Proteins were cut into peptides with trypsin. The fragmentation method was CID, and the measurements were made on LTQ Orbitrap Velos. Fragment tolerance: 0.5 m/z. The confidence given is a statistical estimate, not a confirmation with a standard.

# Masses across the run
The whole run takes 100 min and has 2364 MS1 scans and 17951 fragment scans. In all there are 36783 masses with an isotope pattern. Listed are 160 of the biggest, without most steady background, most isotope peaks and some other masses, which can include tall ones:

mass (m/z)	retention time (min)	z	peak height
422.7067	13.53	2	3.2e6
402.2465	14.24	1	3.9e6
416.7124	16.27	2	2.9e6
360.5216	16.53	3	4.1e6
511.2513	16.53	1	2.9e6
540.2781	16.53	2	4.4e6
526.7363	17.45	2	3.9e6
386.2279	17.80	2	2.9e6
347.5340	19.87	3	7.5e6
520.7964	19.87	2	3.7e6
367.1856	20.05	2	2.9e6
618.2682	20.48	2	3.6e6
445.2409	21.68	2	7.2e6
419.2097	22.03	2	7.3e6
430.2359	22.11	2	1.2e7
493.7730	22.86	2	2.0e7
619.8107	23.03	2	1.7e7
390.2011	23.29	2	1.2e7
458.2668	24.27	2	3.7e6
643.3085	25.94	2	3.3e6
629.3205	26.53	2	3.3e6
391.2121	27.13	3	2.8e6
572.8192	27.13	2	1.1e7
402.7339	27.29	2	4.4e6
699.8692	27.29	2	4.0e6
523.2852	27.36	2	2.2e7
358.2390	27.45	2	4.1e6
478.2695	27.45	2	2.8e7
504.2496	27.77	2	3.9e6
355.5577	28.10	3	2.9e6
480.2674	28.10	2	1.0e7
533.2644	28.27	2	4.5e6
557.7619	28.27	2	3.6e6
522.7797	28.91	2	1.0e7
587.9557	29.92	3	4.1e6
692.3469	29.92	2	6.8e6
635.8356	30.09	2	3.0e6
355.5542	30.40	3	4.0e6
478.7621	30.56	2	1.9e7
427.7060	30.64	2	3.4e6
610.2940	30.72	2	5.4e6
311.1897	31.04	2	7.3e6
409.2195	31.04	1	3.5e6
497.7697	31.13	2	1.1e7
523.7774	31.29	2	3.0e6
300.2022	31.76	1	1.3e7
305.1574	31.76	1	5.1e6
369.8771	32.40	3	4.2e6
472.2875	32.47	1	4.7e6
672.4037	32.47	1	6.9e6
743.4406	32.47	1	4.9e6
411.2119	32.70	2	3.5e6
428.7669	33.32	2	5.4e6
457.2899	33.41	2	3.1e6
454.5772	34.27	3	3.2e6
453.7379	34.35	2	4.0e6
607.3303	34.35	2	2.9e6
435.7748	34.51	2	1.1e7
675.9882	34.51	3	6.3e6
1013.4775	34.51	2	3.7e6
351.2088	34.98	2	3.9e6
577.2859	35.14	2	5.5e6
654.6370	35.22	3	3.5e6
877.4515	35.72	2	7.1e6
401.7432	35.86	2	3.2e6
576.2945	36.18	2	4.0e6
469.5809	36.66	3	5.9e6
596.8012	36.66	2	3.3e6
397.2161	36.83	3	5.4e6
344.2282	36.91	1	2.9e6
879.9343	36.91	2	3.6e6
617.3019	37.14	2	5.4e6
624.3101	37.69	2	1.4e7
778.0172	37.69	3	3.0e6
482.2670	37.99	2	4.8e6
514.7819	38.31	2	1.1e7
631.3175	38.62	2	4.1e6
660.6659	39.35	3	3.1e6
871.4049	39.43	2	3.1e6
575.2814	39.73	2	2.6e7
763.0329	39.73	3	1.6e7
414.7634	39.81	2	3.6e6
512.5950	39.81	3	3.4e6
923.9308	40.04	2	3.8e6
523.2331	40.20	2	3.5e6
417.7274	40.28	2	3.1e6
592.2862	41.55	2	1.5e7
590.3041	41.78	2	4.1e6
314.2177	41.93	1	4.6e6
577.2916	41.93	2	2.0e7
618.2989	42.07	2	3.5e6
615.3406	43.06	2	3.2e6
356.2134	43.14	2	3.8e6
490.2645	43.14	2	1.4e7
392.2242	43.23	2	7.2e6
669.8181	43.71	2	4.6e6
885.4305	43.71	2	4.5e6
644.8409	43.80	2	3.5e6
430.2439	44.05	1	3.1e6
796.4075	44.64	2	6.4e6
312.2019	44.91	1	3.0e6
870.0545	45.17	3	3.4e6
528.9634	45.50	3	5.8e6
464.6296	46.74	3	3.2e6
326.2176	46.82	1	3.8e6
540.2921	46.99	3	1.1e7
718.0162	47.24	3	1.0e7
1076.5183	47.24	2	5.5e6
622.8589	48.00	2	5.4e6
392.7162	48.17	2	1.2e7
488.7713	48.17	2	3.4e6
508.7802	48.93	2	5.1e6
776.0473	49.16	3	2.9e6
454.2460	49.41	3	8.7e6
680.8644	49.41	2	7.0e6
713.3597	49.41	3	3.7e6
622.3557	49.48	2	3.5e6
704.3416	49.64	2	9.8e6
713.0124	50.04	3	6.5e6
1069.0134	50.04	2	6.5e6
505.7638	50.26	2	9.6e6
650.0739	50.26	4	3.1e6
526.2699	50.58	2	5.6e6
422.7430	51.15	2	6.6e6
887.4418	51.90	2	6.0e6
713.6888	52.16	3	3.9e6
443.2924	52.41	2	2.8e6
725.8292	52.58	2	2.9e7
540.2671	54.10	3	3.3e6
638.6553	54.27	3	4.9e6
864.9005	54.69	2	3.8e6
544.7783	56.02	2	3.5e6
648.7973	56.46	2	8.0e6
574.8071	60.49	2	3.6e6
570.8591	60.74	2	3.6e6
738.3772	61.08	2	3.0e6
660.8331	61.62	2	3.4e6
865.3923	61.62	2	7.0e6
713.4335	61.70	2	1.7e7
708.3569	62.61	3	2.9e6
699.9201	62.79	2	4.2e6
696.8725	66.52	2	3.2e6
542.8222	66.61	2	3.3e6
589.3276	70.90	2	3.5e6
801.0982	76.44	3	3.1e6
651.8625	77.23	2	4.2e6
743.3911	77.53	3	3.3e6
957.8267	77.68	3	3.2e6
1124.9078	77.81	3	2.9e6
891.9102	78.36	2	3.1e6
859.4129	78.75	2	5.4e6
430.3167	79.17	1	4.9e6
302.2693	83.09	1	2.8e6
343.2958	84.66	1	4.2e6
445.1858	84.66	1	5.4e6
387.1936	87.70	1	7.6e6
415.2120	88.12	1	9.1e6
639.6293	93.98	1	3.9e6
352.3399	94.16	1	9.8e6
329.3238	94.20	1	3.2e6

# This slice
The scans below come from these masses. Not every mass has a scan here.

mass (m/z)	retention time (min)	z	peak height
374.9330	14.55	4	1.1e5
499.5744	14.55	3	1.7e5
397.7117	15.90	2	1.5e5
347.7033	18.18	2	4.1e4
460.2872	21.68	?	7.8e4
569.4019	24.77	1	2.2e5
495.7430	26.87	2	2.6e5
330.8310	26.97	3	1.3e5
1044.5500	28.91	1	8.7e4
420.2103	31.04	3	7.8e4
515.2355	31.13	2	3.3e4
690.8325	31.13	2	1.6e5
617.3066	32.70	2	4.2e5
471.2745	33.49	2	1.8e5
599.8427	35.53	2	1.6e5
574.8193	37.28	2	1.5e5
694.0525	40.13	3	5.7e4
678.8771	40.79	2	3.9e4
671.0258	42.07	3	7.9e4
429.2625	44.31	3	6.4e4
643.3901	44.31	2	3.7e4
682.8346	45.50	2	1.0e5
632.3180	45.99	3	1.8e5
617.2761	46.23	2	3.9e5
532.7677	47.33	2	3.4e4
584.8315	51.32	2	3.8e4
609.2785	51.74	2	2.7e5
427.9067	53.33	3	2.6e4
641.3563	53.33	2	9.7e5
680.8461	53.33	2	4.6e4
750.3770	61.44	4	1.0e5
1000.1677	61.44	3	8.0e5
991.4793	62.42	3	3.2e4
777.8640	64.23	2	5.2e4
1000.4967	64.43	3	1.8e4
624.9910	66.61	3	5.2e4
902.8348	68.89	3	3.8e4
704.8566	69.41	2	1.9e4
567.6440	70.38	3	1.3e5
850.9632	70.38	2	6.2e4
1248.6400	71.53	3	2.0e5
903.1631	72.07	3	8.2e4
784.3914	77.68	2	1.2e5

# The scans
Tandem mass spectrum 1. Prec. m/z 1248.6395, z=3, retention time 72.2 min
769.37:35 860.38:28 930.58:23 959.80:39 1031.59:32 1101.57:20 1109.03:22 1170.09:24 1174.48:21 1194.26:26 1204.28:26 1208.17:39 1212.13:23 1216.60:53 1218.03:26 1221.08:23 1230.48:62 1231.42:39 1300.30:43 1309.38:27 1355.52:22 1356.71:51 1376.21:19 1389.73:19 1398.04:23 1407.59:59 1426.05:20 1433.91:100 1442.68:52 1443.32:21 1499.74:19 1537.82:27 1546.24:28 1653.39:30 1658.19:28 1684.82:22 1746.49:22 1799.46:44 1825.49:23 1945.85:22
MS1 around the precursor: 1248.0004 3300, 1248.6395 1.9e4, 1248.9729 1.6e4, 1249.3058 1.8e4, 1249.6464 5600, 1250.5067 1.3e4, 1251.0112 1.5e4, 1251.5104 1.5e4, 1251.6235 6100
Possible sequences: unknown

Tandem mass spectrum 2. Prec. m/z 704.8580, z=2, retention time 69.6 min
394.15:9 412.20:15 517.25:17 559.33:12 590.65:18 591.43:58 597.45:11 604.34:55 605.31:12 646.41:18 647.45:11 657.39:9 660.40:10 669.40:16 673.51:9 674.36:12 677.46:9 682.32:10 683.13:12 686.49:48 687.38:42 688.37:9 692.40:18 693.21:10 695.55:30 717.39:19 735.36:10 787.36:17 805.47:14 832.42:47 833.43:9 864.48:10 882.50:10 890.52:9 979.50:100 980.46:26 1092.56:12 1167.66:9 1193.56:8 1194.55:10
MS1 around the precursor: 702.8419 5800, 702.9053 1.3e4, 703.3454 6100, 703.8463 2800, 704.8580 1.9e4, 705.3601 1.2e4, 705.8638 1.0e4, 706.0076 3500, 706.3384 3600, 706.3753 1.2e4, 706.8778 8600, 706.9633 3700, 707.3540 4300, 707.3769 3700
Possible sequences:
* ATGSIFDISNLDR 0.99
Annotation: 517.25 (y4) | 604.34 (y5) | 717.39 (y6) | 832.42 (y7) | 979.50 (y8) | 1092.56 (y9) | 669.40 (y12^2) | 692.40 (b7) | 805.47 (b8) | 412.20 (b5-H2O) | 559.33 (b6-H2O) | 674.36 (b7-H2O) | 787.36 (b8-H2O) | 864.48 (a9) | 695.55 (precursor-H2O^2) | 605.31 (y5 isotope) | 693.21 (b7 isotope) | 833.43 (y7 isotope) | 980.46 (y8 isotope)

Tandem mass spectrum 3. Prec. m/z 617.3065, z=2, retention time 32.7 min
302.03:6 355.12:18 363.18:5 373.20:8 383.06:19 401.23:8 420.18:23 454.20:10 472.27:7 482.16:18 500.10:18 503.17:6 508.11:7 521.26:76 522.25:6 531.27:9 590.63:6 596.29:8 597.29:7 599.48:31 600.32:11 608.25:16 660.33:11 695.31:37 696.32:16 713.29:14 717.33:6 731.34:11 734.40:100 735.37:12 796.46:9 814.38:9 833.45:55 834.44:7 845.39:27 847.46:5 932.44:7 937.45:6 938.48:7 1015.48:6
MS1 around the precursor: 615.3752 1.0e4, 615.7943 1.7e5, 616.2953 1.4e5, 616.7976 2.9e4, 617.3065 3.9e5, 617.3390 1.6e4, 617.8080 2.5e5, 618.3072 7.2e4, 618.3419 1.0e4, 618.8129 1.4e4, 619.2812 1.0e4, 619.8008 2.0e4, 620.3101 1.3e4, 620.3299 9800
Possible sequences:
* EGDVVNVTGTSR 0.99
Annotation: 363.18 (y3) | 420.18 (y4) | 521.26 (y5) | 734.40 (y7) | 833.45 (y8) | 932.44 (y9) | 302.03 (b3) | 401.23 (b4) | 500.10 (b5) | 713.29 (b7) | 814.38 (b8) | 503.17 (y5-H2O) | 717.33 (y7-NH3) | 383.06 (b4-H2O) | 482.16 (b5-H2O) | 596.29 (b6-H2O) | 695.31 (b7-H2O) | 796.46 (b8-H2O) | 373.20 (a4) | 472.27 (a5) | 608.25 (precursor-H2O^2) | 522.25 (y5 isotope) | 735.37 (y7 isotope) | 834.44 (y8 isotope)

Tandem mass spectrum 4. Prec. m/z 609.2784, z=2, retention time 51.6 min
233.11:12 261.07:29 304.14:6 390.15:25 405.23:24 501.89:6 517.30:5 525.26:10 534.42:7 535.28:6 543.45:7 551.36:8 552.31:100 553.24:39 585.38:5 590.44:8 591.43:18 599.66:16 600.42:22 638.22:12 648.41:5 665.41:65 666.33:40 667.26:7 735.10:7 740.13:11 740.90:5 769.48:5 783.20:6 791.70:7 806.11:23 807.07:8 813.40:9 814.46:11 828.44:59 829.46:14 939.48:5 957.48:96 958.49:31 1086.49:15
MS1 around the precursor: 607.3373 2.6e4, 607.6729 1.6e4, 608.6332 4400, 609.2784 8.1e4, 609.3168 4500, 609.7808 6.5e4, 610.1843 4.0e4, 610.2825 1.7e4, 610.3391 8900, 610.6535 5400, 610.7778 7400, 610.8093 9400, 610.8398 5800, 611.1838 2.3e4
Possible sequences:
* MEEYIFTER 0.99
Annotation: 304.14 (y2) | 405.23 (y3) | 552.31 (y4) | 665.41 (y5) | 828.44 (y6) | 957.48 (y7) | 1086.49 (y8) | 261.07 (b2) | 390.15 (b3) | 813.40 (b6) | 534.42 (y4-H2O) | 939.48 (y7-H2O) | 233.11 (a2) | 525.26 (a4) | 600.42 (precursor-H2O^2) | 829.46 (y6 isotope) | 958.49 (y7 isotope)

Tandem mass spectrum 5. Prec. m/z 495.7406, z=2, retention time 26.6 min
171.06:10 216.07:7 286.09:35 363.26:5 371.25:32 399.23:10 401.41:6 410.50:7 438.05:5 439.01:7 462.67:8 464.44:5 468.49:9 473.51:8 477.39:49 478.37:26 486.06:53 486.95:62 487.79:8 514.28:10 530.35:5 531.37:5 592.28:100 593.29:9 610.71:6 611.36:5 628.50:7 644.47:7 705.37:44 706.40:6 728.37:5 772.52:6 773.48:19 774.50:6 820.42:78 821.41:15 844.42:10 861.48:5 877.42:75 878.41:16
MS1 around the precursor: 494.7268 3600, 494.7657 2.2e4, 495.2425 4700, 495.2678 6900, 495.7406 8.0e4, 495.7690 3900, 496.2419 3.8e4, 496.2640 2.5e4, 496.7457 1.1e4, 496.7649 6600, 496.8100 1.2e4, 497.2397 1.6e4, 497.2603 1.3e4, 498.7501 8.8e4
Possible sequences:
* LGDIDNTDK 0.99
Annotation: 363.26 (y3) | 477.39 (y4) | 592.28 (y5) | 705.37 (y6) | 820.42 (y7) | 877.42 (y8) | 171.06 (b2) | 286.09 (b3) | 399.23 (b4) | 514.28 (b5) | 844.42 (b8) | 611.36 (b6-NH3) | 486.95 (precursor-H2O^2) | 593.29 (y5 isotope) | 706.40 (y6 isotope) | 821.41 (y7 isotope) | 878.41 (y8 isotope)

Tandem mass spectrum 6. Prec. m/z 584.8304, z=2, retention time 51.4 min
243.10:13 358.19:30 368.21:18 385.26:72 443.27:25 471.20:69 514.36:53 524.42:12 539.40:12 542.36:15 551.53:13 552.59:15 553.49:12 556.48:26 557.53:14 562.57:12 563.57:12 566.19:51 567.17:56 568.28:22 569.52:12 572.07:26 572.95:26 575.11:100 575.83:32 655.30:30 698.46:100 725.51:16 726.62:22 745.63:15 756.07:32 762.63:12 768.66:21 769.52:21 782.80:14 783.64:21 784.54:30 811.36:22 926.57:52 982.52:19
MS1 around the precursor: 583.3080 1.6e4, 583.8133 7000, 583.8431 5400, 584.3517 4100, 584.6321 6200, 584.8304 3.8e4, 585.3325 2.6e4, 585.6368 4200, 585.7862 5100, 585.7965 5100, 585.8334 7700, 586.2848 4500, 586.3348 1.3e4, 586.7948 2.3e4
Possible sequences:
* IEDIIAEPIR 0.98
Annotation: 385.26 (y3) | 514.36 (y4) | 698.46 (y6) | 926.57 (y8) | 243.10 (b2) | 358.19 (b3) | 471.20 (b4) | 655.30 (b6) | 784.54 (b7) | 368.21 (y3-NH3) | 443.27 (a4) | 575.83 (precursor-H2O^2)

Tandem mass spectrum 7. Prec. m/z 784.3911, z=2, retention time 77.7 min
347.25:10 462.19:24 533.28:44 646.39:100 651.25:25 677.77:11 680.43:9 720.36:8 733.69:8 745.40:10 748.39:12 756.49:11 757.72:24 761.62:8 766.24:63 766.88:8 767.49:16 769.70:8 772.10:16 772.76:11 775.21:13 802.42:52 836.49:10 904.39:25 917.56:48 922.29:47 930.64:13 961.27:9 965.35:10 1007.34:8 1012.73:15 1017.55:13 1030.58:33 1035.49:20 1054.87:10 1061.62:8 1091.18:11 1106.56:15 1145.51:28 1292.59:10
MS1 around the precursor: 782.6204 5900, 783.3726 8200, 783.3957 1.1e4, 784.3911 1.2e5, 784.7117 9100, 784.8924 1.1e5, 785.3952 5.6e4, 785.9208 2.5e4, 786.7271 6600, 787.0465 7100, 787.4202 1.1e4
Possible sequences:
* GFAFDLDGVIADTAR 0.99
Annotation: 347.25 (y3) | 462.19 (y4) | 533.28 (y5) | 646.39 (y6) | 745.40 (y7) | 802.42 (y8) | 917.56 (y9) | 1030.58 (y10) | 1145.51 (y11) | 1292.59 (y12) | 651.25 (b6) | 766.24 (b7) | 922.29 (b9) | 1035.49 (b10) | 1106.56 (b11) | 748.39 (b7-H2O) | 904.39 (b9-H2O) | 1017.55 (b10-H2O) | 775.21 (precursor-H2O^2)

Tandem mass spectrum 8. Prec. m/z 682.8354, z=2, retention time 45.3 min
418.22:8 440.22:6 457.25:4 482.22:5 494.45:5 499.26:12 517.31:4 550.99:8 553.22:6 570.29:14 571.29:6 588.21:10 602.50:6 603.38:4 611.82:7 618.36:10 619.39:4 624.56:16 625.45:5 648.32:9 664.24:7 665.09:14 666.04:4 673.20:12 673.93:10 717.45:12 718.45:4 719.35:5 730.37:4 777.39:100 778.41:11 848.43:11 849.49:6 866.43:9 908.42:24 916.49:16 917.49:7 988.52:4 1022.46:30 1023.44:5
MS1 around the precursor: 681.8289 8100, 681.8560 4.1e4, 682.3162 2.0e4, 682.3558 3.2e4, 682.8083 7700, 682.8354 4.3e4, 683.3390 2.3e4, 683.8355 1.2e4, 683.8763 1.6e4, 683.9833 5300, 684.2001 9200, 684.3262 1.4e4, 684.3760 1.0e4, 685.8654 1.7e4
Possible sequences:
* AASINMPYVNER 0.99
Annotation: 418.22 (y3) | 517.31 (y4) | 777.39 (y6) | 908.42 (y7) | 1022.46 (y8) | 611.82 (y10^2) | 457.25 (b5) | 588.21 (b6) | 848.43 (b8) | 499.26 (y4-H2O) | 440.22 (b5-NH3) | 570.29 (b6-H2O) | 673.93 (precursor-H2O^2) | 778.41 (y6 isotope) | 849.49 (b8 isotope) | 1023.44 (y8 isotope)

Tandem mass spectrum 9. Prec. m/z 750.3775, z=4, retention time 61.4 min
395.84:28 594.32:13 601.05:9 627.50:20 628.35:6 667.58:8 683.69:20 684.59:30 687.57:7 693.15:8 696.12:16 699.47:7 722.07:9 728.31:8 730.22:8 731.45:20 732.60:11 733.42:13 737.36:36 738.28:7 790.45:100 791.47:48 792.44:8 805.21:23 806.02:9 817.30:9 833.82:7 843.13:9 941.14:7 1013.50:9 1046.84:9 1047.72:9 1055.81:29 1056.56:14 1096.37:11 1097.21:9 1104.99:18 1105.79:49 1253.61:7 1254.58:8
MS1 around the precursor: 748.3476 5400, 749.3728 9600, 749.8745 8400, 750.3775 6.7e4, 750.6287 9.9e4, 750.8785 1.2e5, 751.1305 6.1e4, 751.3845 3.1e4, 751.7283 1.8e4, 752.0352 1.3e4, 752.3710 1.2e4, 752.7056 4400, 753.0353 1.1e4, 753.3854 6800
Possible sequences:
* IIQDYKDYDVLIEGNTDNVPVSTTSAK 0.90
Annotation: 594.32 (y6) | 693.15 (y7) | 790.45 (y8) | 395.84 (y8^2) | 667.58 (y13^2) | 696.12 (y14^2) | 817.30 (y16^2) | 1253.61 (b10) | 627.50 (b10^2) | 805.21 (b13^2) | 833.82 (b14^2) | 941.14 (b16^2) | 1055.81 (b18^2) | 1104.99 (b19^2) | 733.42 (a6) | 791.47 (y8 isotope)

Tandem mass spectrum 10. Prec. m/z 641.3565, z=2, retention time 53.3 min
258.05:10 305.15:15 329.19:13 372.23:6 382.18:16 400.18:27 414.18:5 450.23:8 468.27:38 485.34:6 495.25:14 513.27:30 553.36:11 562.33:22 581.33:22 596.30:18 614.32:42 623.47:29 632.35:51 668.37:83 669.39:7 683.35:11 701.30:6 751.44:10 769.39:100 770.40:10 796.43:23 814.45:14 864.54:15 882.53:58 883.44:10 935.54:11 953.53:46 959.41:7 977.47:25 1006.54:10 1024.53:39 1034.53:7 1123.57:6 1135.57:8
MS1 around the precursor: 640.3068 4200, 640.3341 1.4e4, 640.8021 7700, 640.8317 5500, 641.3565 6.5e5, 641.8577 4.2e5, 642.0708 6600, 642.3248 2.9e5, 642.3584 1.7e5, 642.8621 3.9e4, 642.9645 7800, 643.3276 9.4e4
Possible sequences:
* SAVAALTSLYGTK 0.99
Annotation: 305.15 (y3) | 468.27 (y4) | 581.33 (y5) | 668.37 (y6) | 769.39 (y7) | 882.53 (y8) | 953.53 (y9) | 1024.53 (y10) | 1123.57 (y11) | 562.33 (y11^2) | 258.05 (b3) | 329.19 (b4) | 400.18 (b5) | 513.27 (b6) | 614.32 (b7) | 701.30 (b8) | 814.45 (b9) | 977.47 (b10) | 1034.53 (b11) | 1135.57 (b12) | 450.23 (y4-H2O) | 751.44 (y7-H2O) | 864.54 (y8-H2O) | 935.54 (y9-H2O) | 553.36 (y11-H2O^2) | 382.18 (b5-H2O) | 495.25 (b6-H2O) | 596.30 (b7-H2O) | 683.35 (b8-H2O) | 796.43 (b9-H2O) | 959.41 (b10-H2O) | 372.23 (a5) | 485.34 (a6) | 1006.54 (y10-H2O or a11) | 632.35 (precursor-H2O^2) | 669.39 (y6 isotope) | 770.40 (y7 isotope) | 883.44 (y8 isotope)

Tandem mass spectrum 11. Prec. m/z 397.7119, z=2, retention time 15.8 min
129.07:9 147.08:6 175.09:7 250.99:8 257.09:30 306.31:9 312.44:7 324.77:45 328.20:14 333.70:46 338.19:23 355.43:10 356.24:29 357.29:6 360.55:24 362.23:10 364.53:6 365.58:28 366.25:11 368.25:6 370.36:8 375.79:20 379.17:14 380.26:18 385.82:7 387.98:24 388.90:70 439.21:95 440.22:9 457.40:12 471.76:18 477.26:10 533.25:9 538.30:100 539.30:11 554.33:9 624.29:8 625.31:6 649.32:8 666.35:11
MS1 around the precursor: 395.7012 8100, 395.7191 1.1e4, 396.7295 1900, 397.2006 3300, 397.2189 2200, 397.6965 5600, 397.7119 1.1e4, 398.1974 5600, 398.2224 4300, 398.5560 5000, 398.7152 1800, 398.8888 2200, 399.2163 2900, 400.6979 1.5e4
Possible sequences:
* AGQVTYR 0.99
Annotation: 175.09 (y1) | 338.19 (y2) | 439.21 (y3) | 538.30 (y4) | 666.35 (y5) | 333.70 (y5^2) | 362.23 (y6^2) | 129.07 (b2) | 257.09 (b3) | 356.24 (b4) | 649.32 (y5-NH3) | 328.20 (a4) | 388.90 (precursor-H2O^2) | 357.29 (b4 isotope) | 539.30 (y4 isotope)

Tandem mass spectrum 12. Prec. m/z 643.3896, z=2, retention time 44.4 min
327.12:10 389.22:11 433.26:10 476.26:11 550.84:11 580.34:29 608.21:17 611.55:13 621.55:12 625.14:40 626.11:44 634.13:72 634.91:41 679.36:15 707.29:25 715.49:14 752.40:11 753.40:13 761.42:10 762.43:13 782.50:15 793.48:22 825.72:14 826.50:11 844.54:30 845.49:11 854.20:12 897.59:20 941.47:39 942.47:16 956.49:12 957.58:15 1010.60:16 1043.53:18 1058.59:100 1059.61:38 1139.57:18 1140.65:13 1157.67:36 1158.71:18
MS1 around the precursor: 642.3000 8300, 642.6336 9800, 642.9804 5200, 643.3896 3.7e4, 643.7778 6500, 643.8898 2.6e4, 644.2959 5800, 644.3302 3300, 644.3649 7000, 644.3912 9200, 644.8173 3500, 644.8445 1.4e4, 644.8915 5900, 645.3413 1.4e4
Possible sequences:
* KVTIENLVIEK 0.99
Annotation: 389.22 (y3) | 715.49 (y6) | 844.54 (y7) | 957.58 (y8) | 1058.59 (y9) | 1157.67 (y10) | 897.59 (b8) | 1010.60 (b9) | 634.13 (precursor-H2O^2) | 845.49 (y7 isotope) | 1059.61 (y9 isotope) | 1158.71 (y10 isotope)

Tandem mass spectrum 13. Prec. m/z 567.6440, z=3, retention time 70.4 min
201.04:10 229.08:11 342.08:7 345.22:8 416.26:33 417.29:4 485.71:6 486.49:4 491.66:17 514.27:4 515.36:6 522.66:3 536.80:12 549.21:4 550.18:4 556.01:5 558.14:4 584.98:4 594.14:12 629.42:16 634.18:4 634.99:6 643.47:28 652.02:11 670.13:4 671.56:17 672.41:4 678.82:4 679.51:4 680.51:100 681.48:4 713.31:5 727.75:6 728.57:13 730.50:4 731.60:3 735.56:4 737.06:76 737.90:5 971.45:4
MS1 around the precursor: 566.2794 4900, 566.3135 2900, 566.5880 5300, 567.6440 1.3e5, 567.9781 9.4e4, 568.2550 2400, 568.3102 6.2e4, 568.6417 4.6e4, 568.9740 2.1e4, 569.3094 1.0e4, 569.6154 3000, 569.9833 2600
Possible sequences:
* DLLGDTDKLTNVALGR 0.99
Annotation: 345.22 (y3) | 416.26 (y4) | 515.36 (y5) | 629.42 (y6) | 730.50 (y7) | 652.02 (y12^2) | 680.51 (y13^2) | 737.06 (y14^2) | 491.66 (y14^3) | 229.08 (b2) | 342.08 (b3) | 514.27 (b5) | 971.45 (b9) | 536.80 (b10^2) | 643.47 (b12^2) | 678.82 (b13^2) | 735.56 (b14^2) | 671.56 (y13-H2O^2) | 201.04 (a2) | 594.14 (b11^2 or y11^2) | 417.29 (y4 isotope)

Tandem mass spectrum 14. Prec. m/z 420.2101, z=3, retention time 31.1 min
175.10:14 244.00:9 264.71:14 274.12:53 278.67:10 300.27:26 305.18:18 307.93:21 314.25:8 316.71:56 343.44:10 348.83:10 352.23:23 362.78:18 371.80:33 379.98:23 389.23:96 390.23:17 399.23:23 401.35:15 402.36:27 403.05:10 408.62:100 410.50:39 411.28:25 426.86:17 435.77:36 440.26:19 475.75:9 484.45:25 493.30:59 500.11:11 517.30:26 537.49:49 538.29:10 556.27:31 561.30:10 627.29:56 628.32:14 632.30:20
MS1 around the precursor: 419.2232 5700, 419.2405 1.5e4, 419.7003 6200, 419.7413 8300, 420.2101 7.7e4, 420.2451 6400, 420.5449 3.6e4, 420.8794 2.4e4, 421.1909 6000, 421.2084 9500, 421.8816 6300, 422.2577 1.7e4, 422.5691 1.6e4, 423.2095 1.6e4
Possible sequences:
* SFHALAN(deam)QDVR 0.90
* SFHALANQ(deam)DVR 0.05
Positional isomers that this scan does not fully resolve.
Annotation for the first candidate: 175.10 (y1) | 274.12 (y2) | 389.23 (y3) | 517.30 (y4) | 632.30 (y5) | 316.71 (y5^2) | 352.23 (y6^2) | 408.62 (y7^2) | 556.27 (b5) | 278.67 (b5^2) | 627.29 (b6) | 314.25 (b6^2) | 371.80 (b7^2) | 435.77 (b8^2) | 493.30 (b9^2) | 305.18 (b6-H2O^2) | 362.78 (b7-H2O^2) | 426.86 (b8-H2O^2) | 390.23 (y3 isotope) | 628.32 (b6 isotope)

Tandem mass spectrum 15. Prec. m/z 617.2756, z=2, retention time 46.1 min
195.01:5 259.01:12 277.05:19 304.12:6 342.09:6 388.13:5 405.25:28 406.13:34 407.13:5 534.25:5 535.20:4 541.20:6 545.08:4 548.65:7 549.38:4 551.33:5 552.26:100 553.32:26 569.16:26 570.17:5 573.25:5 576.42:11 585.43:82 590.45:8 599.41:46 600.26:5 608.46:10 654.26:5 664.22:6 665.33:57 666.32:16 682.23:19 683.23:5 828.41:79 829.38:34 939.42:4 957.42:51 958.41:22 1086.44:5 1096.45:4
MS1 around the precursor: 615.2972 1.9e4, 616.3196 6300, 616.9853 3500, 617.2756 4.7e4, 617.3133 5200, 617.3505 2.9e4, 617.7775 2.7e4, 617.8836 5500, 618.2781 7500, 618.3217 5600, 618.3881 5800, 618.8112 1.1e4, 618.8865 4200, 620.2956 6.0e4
Compared with scan 4, this peptide measures about 15.99 Da heavier. The peaks in common include scan 4's y2, y3, y4, y5, y6, y7 and y8. Shifted by that mass: that scan's b2 to 277.05, b3 to 406.13.
Possible sequences:
* M(ox)EEYIFTER 0.99
Annotation: 304.12 (y2) | 405.25 (y3) | 552.26 (y4) | 665.33 (y5) | 828.41 (y6) | 957.42 (y7) | 1086.44 (y8) | 277.05 (b2) | 406.13 (b3) | 569.16 (b4) | 682.23 (b5) | 534.25 (y4-H2O) | 939.42 (y7-H2O) | 259.01 (b2-H2O) | 664.22 (b5-H2O) | 541.20 (a4) | 654.26 (a5) | 608.46 (precursor-H2O^2) | 407.13 (b3 isotope) | 553.32 (y4 isotope) | 570.17 (b4 isotope) | 666.32 (y5 isotope) | 683.23 (b5 isotope) | 958.41 (y7 isotope)

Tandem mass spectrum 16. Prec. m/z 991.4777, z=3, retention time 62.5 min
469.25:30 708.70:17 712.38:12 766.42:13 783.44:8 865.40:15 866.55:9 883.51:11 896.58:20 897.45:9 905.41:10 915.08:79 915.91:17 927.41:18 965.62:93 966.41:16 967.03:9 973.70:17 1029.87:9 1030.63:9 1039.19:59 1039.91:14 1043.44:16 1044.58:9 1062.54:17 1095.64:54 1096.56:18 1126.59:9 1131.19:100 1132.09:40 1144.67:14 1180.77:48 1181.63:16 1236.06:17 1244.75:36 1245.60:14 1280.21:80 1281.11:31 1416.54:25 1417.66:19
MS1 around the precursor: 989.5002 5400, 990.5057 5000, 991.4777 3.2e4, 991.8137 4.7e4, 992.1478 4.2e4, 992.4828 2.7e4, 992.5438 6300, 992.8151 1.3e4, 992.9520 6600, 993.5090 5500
Possible sequences:
* VSNIAQVALFTPEADPSPDDSHPDPGPAK 0.90
Annotation: 469.25 (y5) | 905.41 (y9) | 1416.54 (y14) | 708.70 (y14^2) | 915.08 (y18^2) | 965.62 (y19^2) | 1039.19 (y20^2) | 1095.64 (y21^2) | 1131.19 (y22^2) | 1180.77 (y23^2) | 1244.75 (y24^2) | 1280.21 (y25^2) | 712.38 (b7) | 783.44 (b8) | 896.58 (b9) | 1043.44 (b10) | 1144.67 (b11) | 1029.87 (y20-H2O^2) | 1126.59 (b11-H2O) | 766.42 (y15^2 or b8-NH3) | 897.45 (b9 isotope) | 1044.58 (b10 isotope) | 1417.66 (y14 isotope)

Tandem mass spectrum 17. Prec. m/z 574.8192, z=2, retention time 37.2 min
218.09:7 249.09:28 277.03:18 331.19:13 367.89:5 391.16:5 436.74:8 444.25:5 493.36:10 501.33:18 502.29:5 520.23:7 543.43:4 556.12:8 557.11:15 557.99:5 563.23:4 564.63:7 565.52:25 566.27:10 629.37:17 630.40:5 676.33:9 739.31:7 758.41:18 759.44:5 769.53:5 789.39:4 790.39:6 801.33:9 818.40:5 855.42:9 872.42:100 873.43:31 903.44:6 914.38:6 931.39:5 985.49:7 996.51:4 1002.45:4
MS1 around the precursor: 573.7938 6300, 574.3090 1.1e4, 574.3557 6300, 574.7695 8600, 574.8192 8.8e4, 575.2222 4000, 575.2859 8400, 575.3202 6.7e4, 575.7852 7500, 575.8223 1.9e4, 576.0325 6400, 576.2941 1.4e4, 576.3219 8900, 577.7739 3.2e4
Possible sequences:
* YLNEQGIIAK 0.99
Annotation: 218.09 (y2) | 331.19 (y3) | 444.25 (y4) | 501.33 (y5) | 629.37 (y6) | 758.41 (y7) | 872.42 (y8) | 436.74 (y8^2) | 493.36 (y9^2) | 277.03 (b2) | 391.16 (b3) | 520.23 (b4) | 818.40 (b7) | 931.39 (b8) | 1002.45 (b9) | 855.42 (y8-NH3) | 801.33 (b7-NH3) | 914.38 (b8-NH3) | 249.09 (a2) | 790.39 (a7) | 903.44 (a8) | 759.44 (y7 isotope) | 873.43 (y8 isotope)

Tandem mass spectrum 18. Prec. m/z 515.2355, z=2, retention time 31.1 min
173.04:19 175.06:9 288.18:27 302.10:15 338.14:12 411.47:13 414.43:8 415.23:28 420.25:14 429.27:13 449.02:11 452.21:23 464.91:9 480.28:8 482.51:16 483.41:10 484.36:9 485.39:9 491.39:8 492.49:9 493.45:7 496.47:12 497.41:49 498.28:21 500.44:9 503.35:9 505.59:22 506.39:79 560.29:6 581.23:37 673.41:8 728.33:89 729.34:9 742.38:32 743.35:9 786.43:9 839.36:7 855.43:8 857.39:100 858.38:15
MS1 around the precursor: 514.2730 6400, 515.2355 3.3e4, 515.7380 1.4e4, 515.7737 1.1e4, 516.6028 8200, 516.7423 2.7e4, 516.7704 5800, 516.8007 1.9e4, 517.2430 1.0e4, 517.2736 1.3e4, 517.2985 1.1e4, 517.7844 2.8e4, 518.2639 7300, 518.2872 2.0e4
Possible sequences:
* TAEFENYR 0.99
Annotation: 175.06 (y1) | 338.14 (y2) | 452.21 (y3) | 581.23 (y4) | 728.33 (y5) | 857.39 (y6) | 429.27 (y6^2) | 464.91 (y7^2) | 173.04 (b2) | 302.10 (b3) | 449.02 (b4) | 855.43 (b7) | 839.36 (y6-H2O) | 560.29 (b5-H2O) | 506.39 (precursor-H2O^2) | 729.34 (y5 isotope) | 858.38 (y6 isotope)

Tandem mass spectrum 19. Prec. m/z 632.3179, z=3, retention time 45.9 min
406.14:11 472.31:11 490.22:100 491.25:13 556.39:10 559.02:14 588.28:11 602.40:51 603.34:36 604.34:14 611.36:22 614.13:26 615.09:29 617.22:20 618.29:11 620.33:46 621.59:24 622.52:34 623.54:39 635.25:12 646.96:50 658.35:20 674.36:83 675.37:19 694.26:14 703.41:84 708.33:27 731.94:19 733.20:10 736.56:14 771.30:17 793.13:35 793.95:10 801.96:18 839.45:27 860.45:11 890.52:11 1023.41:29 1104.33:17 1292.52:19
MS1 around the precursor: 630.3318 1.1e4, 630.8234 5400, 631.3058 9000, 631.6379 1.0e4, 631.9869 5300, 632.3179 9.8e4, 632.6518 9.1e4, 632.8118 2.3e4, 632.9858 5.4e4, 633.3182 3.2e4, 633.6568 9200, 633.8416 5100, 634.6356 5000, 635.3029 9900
Possible sequences:
* YELTQPSSESVALGNTAK 0.90
Annotation: 490.22 (y5) | 603.34 (y6) | 674.36 (y7) | 860.45 (y9) | 801.96 (y16^2) | 406.14 (b3) | 635.25 (b5) | 611.36 (b11^2) | 1292.52 (b12) | 646.96 (b12^2) | 703.41 (b13^2) | 731.94 (b14^2) | 839.45 (b16^2) | 736.56 (y15-H2O^2) | 617.22 (b5-H2O) | 602.40 (b11-H2O^2) | 694.26 (b13-H2O^2) | 491.25 (y5 isotope) | 604.34 (y6 isotope) | 675.37 (y7 isotope)

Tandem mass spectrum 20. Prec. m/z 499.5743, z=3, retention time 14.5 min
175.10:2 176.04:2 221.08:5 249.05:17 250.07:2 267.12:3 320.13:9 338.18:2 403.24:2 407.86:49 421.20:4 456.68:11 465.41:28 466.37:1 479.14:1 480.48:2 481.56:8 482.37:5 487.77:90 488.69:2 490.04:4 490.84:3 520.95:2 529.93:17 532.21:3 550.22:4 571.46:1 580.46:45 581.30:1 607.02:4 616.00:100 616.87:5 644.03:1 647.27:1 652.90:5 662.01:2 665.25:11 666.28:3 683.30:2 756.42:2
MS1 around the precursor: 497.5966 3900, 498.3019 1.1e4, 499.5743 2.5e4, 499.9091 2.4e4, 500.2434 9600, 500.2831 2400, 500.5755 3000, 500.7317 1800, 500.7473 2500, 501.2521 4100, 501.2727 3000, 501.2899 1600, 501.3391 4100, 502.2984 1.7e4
Possible sequences:
* EHATEN(deam)GTRPVER 0.99
Annotation: 175.10 (y1) | 407.86 (y7^2) | 465.41 (y8^2) | 529.93 (y9^2) | 580.46 (y10^2) | 616.00 (y11^2) | 267.12 (b2) | 683.30 (b6) | 249.05 (b2-H2O) | 320.13 (b3-H2O) | 550.22 (b5-H2O) | 665.25 (b6-H2O) | 652.90 (b12-H2O^2)

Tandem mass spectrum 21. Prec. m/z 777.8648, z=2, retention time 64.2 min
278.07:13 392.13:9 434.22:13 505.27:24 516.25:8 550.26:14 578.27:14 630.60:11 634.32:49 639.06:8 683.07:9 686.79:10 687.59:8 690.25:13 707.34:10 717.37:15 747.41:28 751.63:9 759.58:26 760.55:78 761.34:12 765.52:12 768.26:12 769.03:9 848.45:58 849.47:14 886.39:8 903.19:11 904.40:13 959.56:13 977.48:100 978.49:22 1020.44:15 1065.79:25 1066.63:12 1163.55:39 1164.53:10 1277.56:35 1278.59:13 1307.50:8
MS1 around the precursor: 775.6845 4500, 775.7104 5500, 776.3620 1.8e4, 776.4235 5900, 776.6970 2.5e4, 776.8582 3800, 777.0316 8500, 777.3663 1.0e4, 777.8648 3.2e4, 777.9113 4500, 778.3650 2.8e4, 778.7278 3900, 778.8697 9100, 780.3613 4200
Possible sequences:
* YNNWETIEAWTK 0.99
Annotation: 434.22 (y3) | 505.27 (y4) | 634.32 (y5) | 747.41 (y6) | 848.45 (y7) | 977.48 (y8) | 1163.55 (y9) | 1277.56 (y10) | 278.07 (b2) | 392.13 (b3) | 578.27 (b4) | 707.34 (b5) | 1307.50 (b10) | 959.56 (y8-H2O) | 690.25 (b5-NH3) | 904.40 (b7-NH3) | 550.26 (a4) | 849.47 (y7 isotope) | 978.49 (y8 isotope) | 1164.53 (y9 isotope) | 1278.59 (y10 isotope)

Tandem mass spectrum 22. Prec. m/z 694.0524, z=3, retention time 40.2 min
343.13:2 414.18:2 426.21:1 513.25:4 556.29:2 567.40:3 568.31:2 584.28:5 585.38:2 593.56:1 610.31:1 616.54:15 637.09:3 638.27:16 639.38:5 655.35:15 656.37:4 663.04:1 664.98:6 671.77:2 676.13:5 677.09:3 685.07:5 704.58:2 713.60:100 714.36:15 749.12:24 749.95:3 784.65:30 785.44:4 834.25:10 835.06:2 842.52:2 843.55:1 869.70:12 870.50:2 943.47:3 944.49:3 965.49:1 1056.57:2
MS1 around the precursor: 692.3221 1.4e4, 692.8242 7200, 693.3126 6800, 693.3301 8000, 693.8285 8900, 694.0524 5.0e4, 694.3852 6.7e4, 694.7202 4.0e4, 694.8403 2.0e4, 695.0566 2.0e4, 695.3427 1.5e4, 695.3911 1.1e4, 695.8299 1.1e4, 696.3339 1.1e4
Possible sequences:
* NDIAVAAPPPPPAPKPEVATK 0.90
Annotation: 616.54 (y12^2) | 664.98 (y13^2) | 713.60 (y14^2) | 749.12 (y15^2) | 784.65 (y16^2) | 834.25 (y17^2) | 869.70 (y18^2) | 343.13 (b3) | 414.18 (b4) | 513.25 (b5) | 584.28 (b6) | 655.35 (b7) | 638.27 (b7-NH3) | 585.38 (b6 isotope) | 639.38 (b7-NH3 isotope) | 656.37 (b7 isotope)

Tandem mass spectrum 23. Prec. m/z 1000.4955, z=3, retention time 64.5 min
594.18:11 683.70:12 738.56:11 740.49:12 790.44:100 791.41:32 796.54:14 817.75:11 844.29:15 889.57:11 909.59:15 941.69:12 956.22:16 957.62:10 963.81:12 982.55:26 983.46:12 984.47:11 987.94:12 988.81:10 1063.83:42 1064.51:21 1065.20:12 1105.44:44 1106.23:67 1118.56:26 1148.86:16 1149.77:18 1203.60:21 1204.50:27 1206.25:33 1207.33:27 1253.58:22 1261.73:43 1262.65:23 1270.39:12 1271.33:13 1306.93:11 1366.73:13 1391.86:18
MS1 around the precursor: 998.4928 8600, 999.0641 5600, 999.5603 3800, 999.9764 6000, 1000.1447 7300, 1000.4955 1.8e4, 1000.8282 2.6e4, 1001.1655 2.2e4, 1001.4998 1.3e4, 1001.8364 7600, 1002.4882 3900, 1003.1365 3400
Relative to scan 9, the neutral mass is about 0.98 Da heavier. Recurring here: that scan's b10, b19^2, y6, y8 and y16^2.
Possible sequences:
* IIQDYKDYDVLIEGN(deam)TDNVPVSTTSAK 0.75
* IIQDYKDYDVLIEGNTDN(deam)VPVSTTSAK 0.05
Positional isomers that this scan does not fully resolve.
Annotation for the first candidate: 594.18 (y6) | 790.44 (y8) | 889.57 (y9) | 1118.56 (y11) | 817.75 (y16^2) | 844.29 (y23^3) | 1253.58 (b10) | 1366.73 (b11) | 740.49 (b12^2) | 941.69 (b16^2) | 1105.44 (b19^2) | 1203.60 (b21^2) | 1391.86 (b25^2) | 791.41 (y8 isotope)

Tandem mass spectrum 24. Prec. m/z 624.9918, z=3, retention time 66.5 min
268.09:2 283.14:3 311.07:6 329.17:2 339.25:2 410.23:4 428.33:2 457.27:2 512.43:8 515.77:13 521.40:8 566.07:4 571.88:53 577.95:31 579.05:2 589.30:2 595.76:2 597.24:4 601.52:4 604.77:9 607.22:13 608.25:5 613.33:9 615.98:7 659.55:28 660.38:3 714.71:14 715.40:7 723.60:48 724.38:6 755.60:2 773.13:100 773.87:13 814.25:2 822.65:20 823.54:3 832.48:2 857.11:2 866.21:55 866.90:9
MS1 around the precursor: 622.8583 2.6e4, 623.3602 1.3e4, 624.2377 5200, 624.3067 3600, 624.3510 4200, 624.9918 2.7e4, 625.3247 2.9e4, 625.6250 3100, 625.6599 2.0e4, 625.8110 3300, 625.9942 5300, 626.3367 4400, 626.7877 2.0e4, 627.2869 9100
Possible sequences:
* AASVVQYLQDHFGVNPK 0.99
Annotation: 521.40 (y9^2) | 577.95 (y10^2) | 659.55 (y11^2) | 723.60 (y12^2) | 773.13 (y13^2) | 515.77 (y13^3) | 822.65 (y14^2) | 866.21 (y15^2) | 329.17 (b4) | 428.33 (b5) | 832.48 (b8) | 607.22 (b11^2) | 410.23 (b5-H2O) | 714.71 (y12-H2O^2 or y12-NH3^2)

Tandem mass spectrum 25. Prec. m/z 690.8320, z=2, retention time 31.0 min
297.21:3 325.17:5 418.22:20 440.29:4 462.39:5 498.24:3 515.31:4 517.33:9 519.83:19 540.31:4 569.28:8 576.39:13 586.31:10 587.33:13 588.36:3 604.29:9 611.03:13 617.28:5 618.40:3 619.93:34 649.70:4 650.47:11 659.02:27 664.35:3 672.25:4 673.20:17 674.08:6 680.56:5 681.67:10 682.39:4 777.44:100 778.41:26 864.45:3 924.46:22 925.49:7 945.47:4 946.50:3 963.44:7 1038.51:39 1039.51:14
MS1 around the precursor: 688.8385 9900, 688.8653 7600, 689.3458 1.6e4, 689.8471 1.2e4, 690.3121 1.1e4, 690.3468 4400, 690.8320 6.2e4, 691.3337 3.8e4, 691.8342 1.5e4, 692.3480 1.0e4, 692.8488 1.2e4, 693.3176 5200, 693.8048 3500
Against scan 8, this peptide measures about 15.99 Da heavier. Recurring here: scan 8's y3, y4 and y6. Shifted by that mass, divided by the ion's charge: scan 8's b6 to 604.29, b8 to 864.45, y7 to 924.46, y8 to 1038.51, y10^2 to 619.93.
Possible sequences:
* AASINM(ox)PYVNER 0.99
Annotation: 418.22 (y3) | 517.33 (y4) | 680.56 (y5) | 777.44 (y6) | 924.46 (y7) | 1038.51 (y8) | 519.83 (y8^2) | 619.93 (y10^2) | 604.29 (b6) | 864.45 (b8) | 963.44 (b9) | 611.03 (y10-H2O^2) | 325.17 (b4-H2O) | 440.29 (b5-NH3) | 586.31 (b6-H2O) | 587.33 (b6-NH3) | 945.47 (b9-H2O) | 576.39 (y9^2 or a6) | 681.67 (precursor-H2O^2) | 588.36 (b6-NH3 isotope) | 778.41 (y6 isotope) | 925.49 (y7 isotope) | 1039.51 (y8 isotope)

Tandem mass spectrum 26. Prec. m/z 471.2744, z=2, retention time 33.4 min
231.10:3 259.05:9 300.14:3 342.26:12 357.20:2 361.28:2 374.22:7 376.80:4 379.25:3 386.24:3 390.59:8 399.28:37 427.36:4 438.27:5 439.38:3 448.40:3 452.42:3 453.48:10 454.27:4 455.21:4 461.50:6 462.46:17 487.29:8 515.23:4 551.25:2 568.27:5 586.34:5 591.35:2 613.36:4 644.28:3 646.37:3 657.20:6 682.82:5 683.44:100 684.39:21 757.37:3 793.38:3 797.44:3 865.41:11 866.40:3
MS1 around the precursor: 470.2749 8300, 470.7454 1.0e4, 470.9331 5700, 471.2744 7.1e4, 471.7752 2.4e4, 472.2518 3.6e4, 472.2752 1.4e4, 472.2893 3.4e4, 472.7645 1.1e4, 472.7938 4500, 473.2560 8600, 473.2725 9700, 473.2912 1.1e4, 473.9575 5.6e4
Possible sequences:
* SGNPVINLK 0.99
Annotation: 374.22 (y3) | 487.29 (y4) | 586.34 (y5) | 683.44 (y6) | 342.26 (y6^2) | 797.44 (y7) | 399.28 (y7^2) | 259.05 (b3) | 455.21 (b5) | 568.27 (b6) | 357.20 (y3-NH3) | 438.27 (b5-NH3) | 551.25 (b6-NH3) | 231.10 (a3) | 462.46 (precursor-H2O^2) | 684.39 (y6 isotope)

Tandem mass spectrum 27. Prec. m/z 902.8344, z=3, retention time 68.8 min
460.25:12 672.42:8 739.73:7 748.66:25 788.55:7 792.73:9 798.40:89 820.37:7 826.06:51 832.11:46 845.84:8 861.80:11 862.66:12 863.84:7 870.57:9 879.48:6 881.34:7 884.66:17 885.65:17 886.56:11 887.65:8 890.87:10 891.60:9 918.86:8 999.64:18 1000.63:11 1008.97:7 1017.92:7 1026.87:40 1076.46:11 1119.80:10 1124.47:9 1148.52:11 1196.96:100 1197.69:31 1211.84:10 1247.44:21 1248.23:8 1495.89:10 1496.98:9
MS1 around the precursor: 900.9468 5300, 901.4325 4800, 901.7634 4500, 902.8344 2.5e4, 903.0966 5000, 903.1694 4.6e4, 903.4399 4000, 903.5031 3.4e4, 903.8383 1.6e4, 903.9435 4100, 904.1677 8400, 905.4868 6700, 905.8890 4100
Possible sequences:
* VNTPGSVSEIKVPENGVLTILVSPEK 0.99
Annotation: 460.25 (y4) | 672.42 (y6) | 886.56 (y8) | 999.64 (y9) | 1495.89 (y14) | 748.66 (y14^2) | 861.80 (y16^2) | 918.86 (y17^2) | 1026.87 (y19^2) | 1076.46 (y20^2) | 1119.80 (y21^2) | 1148.52 (y22^2) | 1196.96 (y23^2) | 1247.44 (y24^2) | 832.11 (y24^3) | 1124.47 (b22^2) | 1008.97 (b20-H2O^2) | 798.40 (y15^2 or y23^3) | 1000.63 (y9 isotope) | 1496.98 (y14 isotope)

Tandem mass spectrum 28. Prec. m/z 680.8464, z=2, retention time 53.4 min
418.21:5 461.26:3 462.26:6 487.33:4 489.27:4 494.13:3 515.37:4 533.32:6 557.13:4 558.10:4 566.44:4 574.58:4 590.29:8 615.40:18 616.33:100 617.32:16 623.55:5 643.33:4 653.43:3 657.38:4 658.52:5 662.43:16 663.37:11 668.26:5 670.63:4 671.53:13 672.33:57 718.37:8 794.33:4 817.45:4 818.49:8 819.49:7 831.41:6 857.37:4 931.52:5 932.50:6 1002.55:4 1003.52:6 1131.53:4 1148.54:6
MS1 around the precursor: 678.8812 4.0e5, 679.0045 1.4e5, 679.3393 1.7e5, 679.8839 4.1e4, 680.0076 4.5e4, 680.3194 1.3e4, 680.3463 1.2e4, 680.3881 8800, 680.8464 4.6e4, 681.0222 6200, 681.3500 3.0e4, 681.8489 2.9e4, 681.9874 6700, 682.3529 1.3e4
Possible sequences:
* LVADMLQTAGADR 0.90
Annotation: 418.21 (y4) | 489.27 (y5) | 590.29 (y6) | 718.37 (y7) | 831.41 (y8) | 1148.54 (y11) | 643.33 (b6) | 1131.53 (y11-NH3) | 615.40 (a6 or y12-H2O^2) | 672.33 (precursor-H2O^2)

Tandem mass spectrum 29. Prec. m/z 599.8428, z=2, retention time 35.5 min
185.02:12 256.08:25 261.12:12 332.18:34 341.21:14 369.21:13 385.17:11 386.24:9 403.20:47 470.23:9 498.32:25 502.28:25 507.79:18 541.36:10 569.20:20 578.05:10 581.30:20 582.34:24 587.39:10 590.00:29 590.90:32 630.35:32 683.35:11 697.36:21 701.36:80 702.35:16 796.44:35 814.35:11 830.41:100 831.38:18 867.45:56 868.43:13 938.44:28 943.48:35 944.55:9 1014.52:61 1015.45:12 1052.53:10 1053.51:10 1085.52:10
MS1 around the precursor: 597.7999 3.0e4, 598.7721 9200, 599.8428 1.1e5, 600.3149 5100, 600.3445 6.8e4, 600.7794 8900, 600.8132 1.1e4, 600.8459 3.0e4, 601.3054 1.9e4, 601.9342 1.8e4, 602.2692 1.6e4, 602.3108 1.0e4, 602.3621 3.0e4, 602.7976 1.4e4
Possible sequences:
* IAALEAQVAANK 0.99
Annotation: 261.12 (y2) | 332.18 (y3) | 403.20 (y4) | 502.28 (y5) | 630.35 (y6) | 701.36 (y7) | 830.41 (y8) | 943.48 (y9) | 1014.52 (y10) | 507.79 (y10^2) | 1085.52 (y11) | 185.02 (b2) | 256.08 (b3) | 369.21 (b4) | 498.32 (b5) | 569.20 (b6) | 697.36 (b7) | 796.44 (b8) | 867.45 (b9) | 938.44 (b10) | 1052.53 (b11) | 385.17 (y4-H2O) | 683.35 (y7-H2O) | 341.21 (a4) | 470.23 (a5) | 590.90 (precursor-H2O^2) | 702.35 (y7 isotope) | 831.38 (y8 isotope) | 868.43 (b9 isotope) | 944.55 (y9 isotope) | 1015.45 (y10 isotope)

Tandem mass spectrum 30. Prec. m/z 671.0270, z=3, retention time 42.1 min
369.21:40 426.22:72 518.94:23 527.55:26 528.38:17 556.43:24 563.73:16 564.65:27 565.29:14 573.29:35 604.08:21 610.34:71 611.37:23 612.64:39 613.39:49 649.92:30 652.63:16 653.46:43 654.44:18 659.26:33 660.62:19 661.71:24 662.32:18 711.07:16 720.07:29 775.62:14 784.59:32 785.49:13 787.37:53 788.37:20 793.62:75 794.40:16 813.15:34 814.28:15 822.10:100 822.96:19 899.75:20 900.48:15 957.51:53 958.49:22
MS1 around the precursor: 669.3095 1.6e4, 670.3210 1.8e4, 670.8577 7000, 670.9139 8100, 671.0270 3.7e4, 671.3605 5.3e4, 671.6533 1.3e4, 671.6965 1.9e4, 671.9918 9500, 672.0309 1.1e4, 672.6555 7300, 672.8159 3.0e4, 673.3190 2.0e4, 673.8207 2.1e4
Possible sequences:
* LKEQNPGSTVGILTM(ox)GPPR 0.90
Annotation: 369.21 (y3) | 426.22 (y4) | 573.29 (y5) | 787.37 (y7) | 900.48 (y8) | 957.51 (y9) | 556.43 (b11^2) | 612.64 (b12^2) | 720.07 (b14^2) | 793.62 (b15^2) | 822.10 (b16^2) | 518.94 (b10-H2O^2) | 711.07 (b14-H2O^2) | 784.59 (b15-H2O^2) | 788.37 (y7 isotope) | 958.49 (y9 isotope)

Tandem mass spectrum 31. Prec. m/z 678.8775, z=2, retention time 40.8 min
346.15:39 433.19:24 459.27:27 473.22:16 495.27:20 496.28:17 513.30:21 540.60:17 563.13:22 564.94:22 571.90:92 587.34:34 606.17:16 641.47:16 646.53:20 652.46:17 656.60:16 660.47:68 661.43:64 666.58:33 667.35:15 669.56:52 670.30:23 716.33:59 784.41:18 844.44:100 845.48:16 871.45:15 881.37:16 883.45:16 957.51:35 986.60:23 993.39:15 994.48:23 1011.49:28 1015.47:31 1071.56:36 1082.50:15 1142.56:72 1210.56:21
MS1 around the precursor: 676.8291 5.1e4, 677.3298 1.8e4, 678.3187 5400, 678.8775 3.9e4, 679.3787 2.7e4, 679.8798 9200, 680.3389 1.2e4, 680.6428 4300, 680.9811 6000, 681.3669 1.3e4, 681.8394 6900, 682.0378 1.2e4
Possible sequences:
* TIANLQEQIAQK 0.99
Annotation: 346.15 (y3) | 459.27 (y4) | 587.34 (y5) | 716.33 (y6) | 844.44 (y7) | 957.51 (y8) | 1071.56 (y9) | 1142.56 (y10) | 571.90 (y10^2) | 513.30 (b5) | 641.47 (b6) | 1011.49 (b9) | 1082.50 (b10) | 1210.56 (b11) | 495.27 (b5-H2O) | 881.37 (b8-NH3) | 994.48 (b9-NH3) | 669.56 (precursor-H2O^2) | 845.48 (y7 isotope)

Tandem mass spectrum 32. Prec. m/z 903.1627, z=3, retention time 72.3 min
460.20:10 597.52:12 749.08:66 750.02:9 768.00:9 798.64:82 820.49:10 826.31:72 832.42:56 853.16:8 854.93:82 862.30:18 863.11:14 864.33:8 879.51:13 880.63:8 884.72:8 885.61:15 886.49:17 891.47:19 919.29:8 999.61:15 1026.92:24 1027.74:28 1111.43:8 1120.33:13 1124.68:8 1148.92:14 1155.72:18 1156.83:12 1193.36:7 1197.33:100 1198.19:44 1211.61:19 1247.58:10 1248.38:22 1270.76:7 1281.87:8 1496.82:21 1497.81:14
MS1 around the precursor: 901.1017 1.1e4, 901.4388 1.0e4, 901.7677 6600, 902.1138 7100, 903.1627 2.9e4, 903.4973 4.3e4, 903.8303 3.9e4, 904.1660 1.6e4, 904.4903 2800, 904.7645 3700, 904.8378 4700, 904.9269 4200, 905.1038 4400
Relative to scan 27, this peptide measures about 0.98 Da heavier. Shared peaks include that scan's y14^2, y16^2, y17^2, y19^2, y22^2, y23^2, y24^2 and y24^3.
Possible sequences:
* VNTPGSVSEIKVPEN(deam)GVLTILVSPEK 0.95
Annotation: 460.20 (y4) | 886.49 (y8) | 999.61 (y9) | 1155.72 (y11) | 1270.76 (y12) | 1496.82 (y14) | 749.08 (y14^2) | 798.64 (y15^2) | 862.30 (y16^2) | 919.29 (y17^2) | 1026.92 (y19^2) | 1120.33 (y21^2) | 1148.92 (y22^2) | 1197.33 (y23^2) | 1247.58 (y24^2) | 832.42 (y24^3) | 1211.61 (b12) | 854.93 (b17^2) | 1124.68 (b22^2) | 768.00 (b15-H2O^2) | 1156.83 (y11 isotope) | 1497.81 (y14 isotope)

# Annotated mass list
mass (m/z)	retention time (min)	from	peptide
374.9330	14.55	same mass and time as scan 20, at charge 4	EHATEN(deam)GTRPVER
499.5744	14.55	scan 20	EHATEN(deam)GTRPVER
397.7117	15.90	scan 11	AGQVTYR
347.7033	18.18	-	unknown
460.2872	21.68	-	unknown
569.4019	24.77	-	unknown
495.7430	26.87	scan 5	LGDIDNTDK
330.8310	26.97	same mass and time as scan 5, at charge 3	LGDIDNTDK
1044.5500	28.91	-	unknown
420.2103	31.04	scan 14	SFHALAN(deam)QDVR (site uncertain)
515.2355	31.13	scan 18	TAEFENYR
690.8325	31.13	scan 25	AASINM(ox)PYVNER
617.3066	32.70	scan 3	EGDVVNVTGTSR
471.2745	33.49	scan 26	SGNPVINLK
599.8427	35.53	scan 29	IAALEAQVAANK
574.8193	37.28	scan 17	YLNEQGIIAK
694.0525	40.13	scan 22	NDIAVAAPPPPPAPKPEVATK
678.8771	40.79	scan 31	TIANLQEQIAQK
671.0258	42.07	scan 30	LKEQNPGSTVGILTM(ox)GPPR
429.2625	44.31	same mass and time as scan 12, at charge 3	KVTIENLVIEK
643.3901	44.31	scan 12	KVTIENLVIEK
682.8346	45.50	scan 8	AASINMPYVNER
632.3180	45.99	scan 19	YELTQPSSESVALGNTAK
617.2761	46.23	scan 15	M(ox)EEYIFTER
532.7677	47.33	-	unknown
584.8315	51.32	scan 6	IEDIIAEPIR
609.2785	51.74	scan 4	MEEYIFTER
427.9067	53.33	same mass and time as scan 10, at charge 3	SAVAALTSLYGTK
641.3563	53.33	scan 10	SAVAALTSLYGTK
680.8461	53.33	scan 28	LVADMLQTAGADR
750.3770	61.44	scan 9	IIQDYKDYDVLIEGNTDNVPVSTTSAK
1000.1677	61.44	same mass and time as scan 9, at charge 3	IIQDYKDYDVLIEGNTDNVPVSTTSAK
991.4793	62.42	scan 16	VSNIAQVALFTPEADPSPDDSHPDPGPAK
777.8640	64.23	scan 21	YNNWETIEAWTK
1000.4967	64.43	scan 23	IIQDYKDYDVLIEGN(deam)TDNVPVSTTSAK (site uncertain)
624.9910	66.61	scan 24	AASVVQYLQDHFGVNPK
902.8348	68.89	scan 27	VNTPGSVSEIKVPENGVLTILVSPEK
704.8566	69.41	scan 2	ATGSIFDISNLDR
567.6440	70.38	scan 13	DLLGDTDKLTNVALGR
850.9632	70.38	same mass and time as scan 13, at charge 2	DLLGDTDKLTNVALGR
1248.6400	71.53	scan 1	unknown
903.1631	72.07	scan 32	VNTPGSVSEIKVPEN(deam)GVLTILVSPEK
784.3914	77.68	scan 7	GFAFDLDGVIADTAR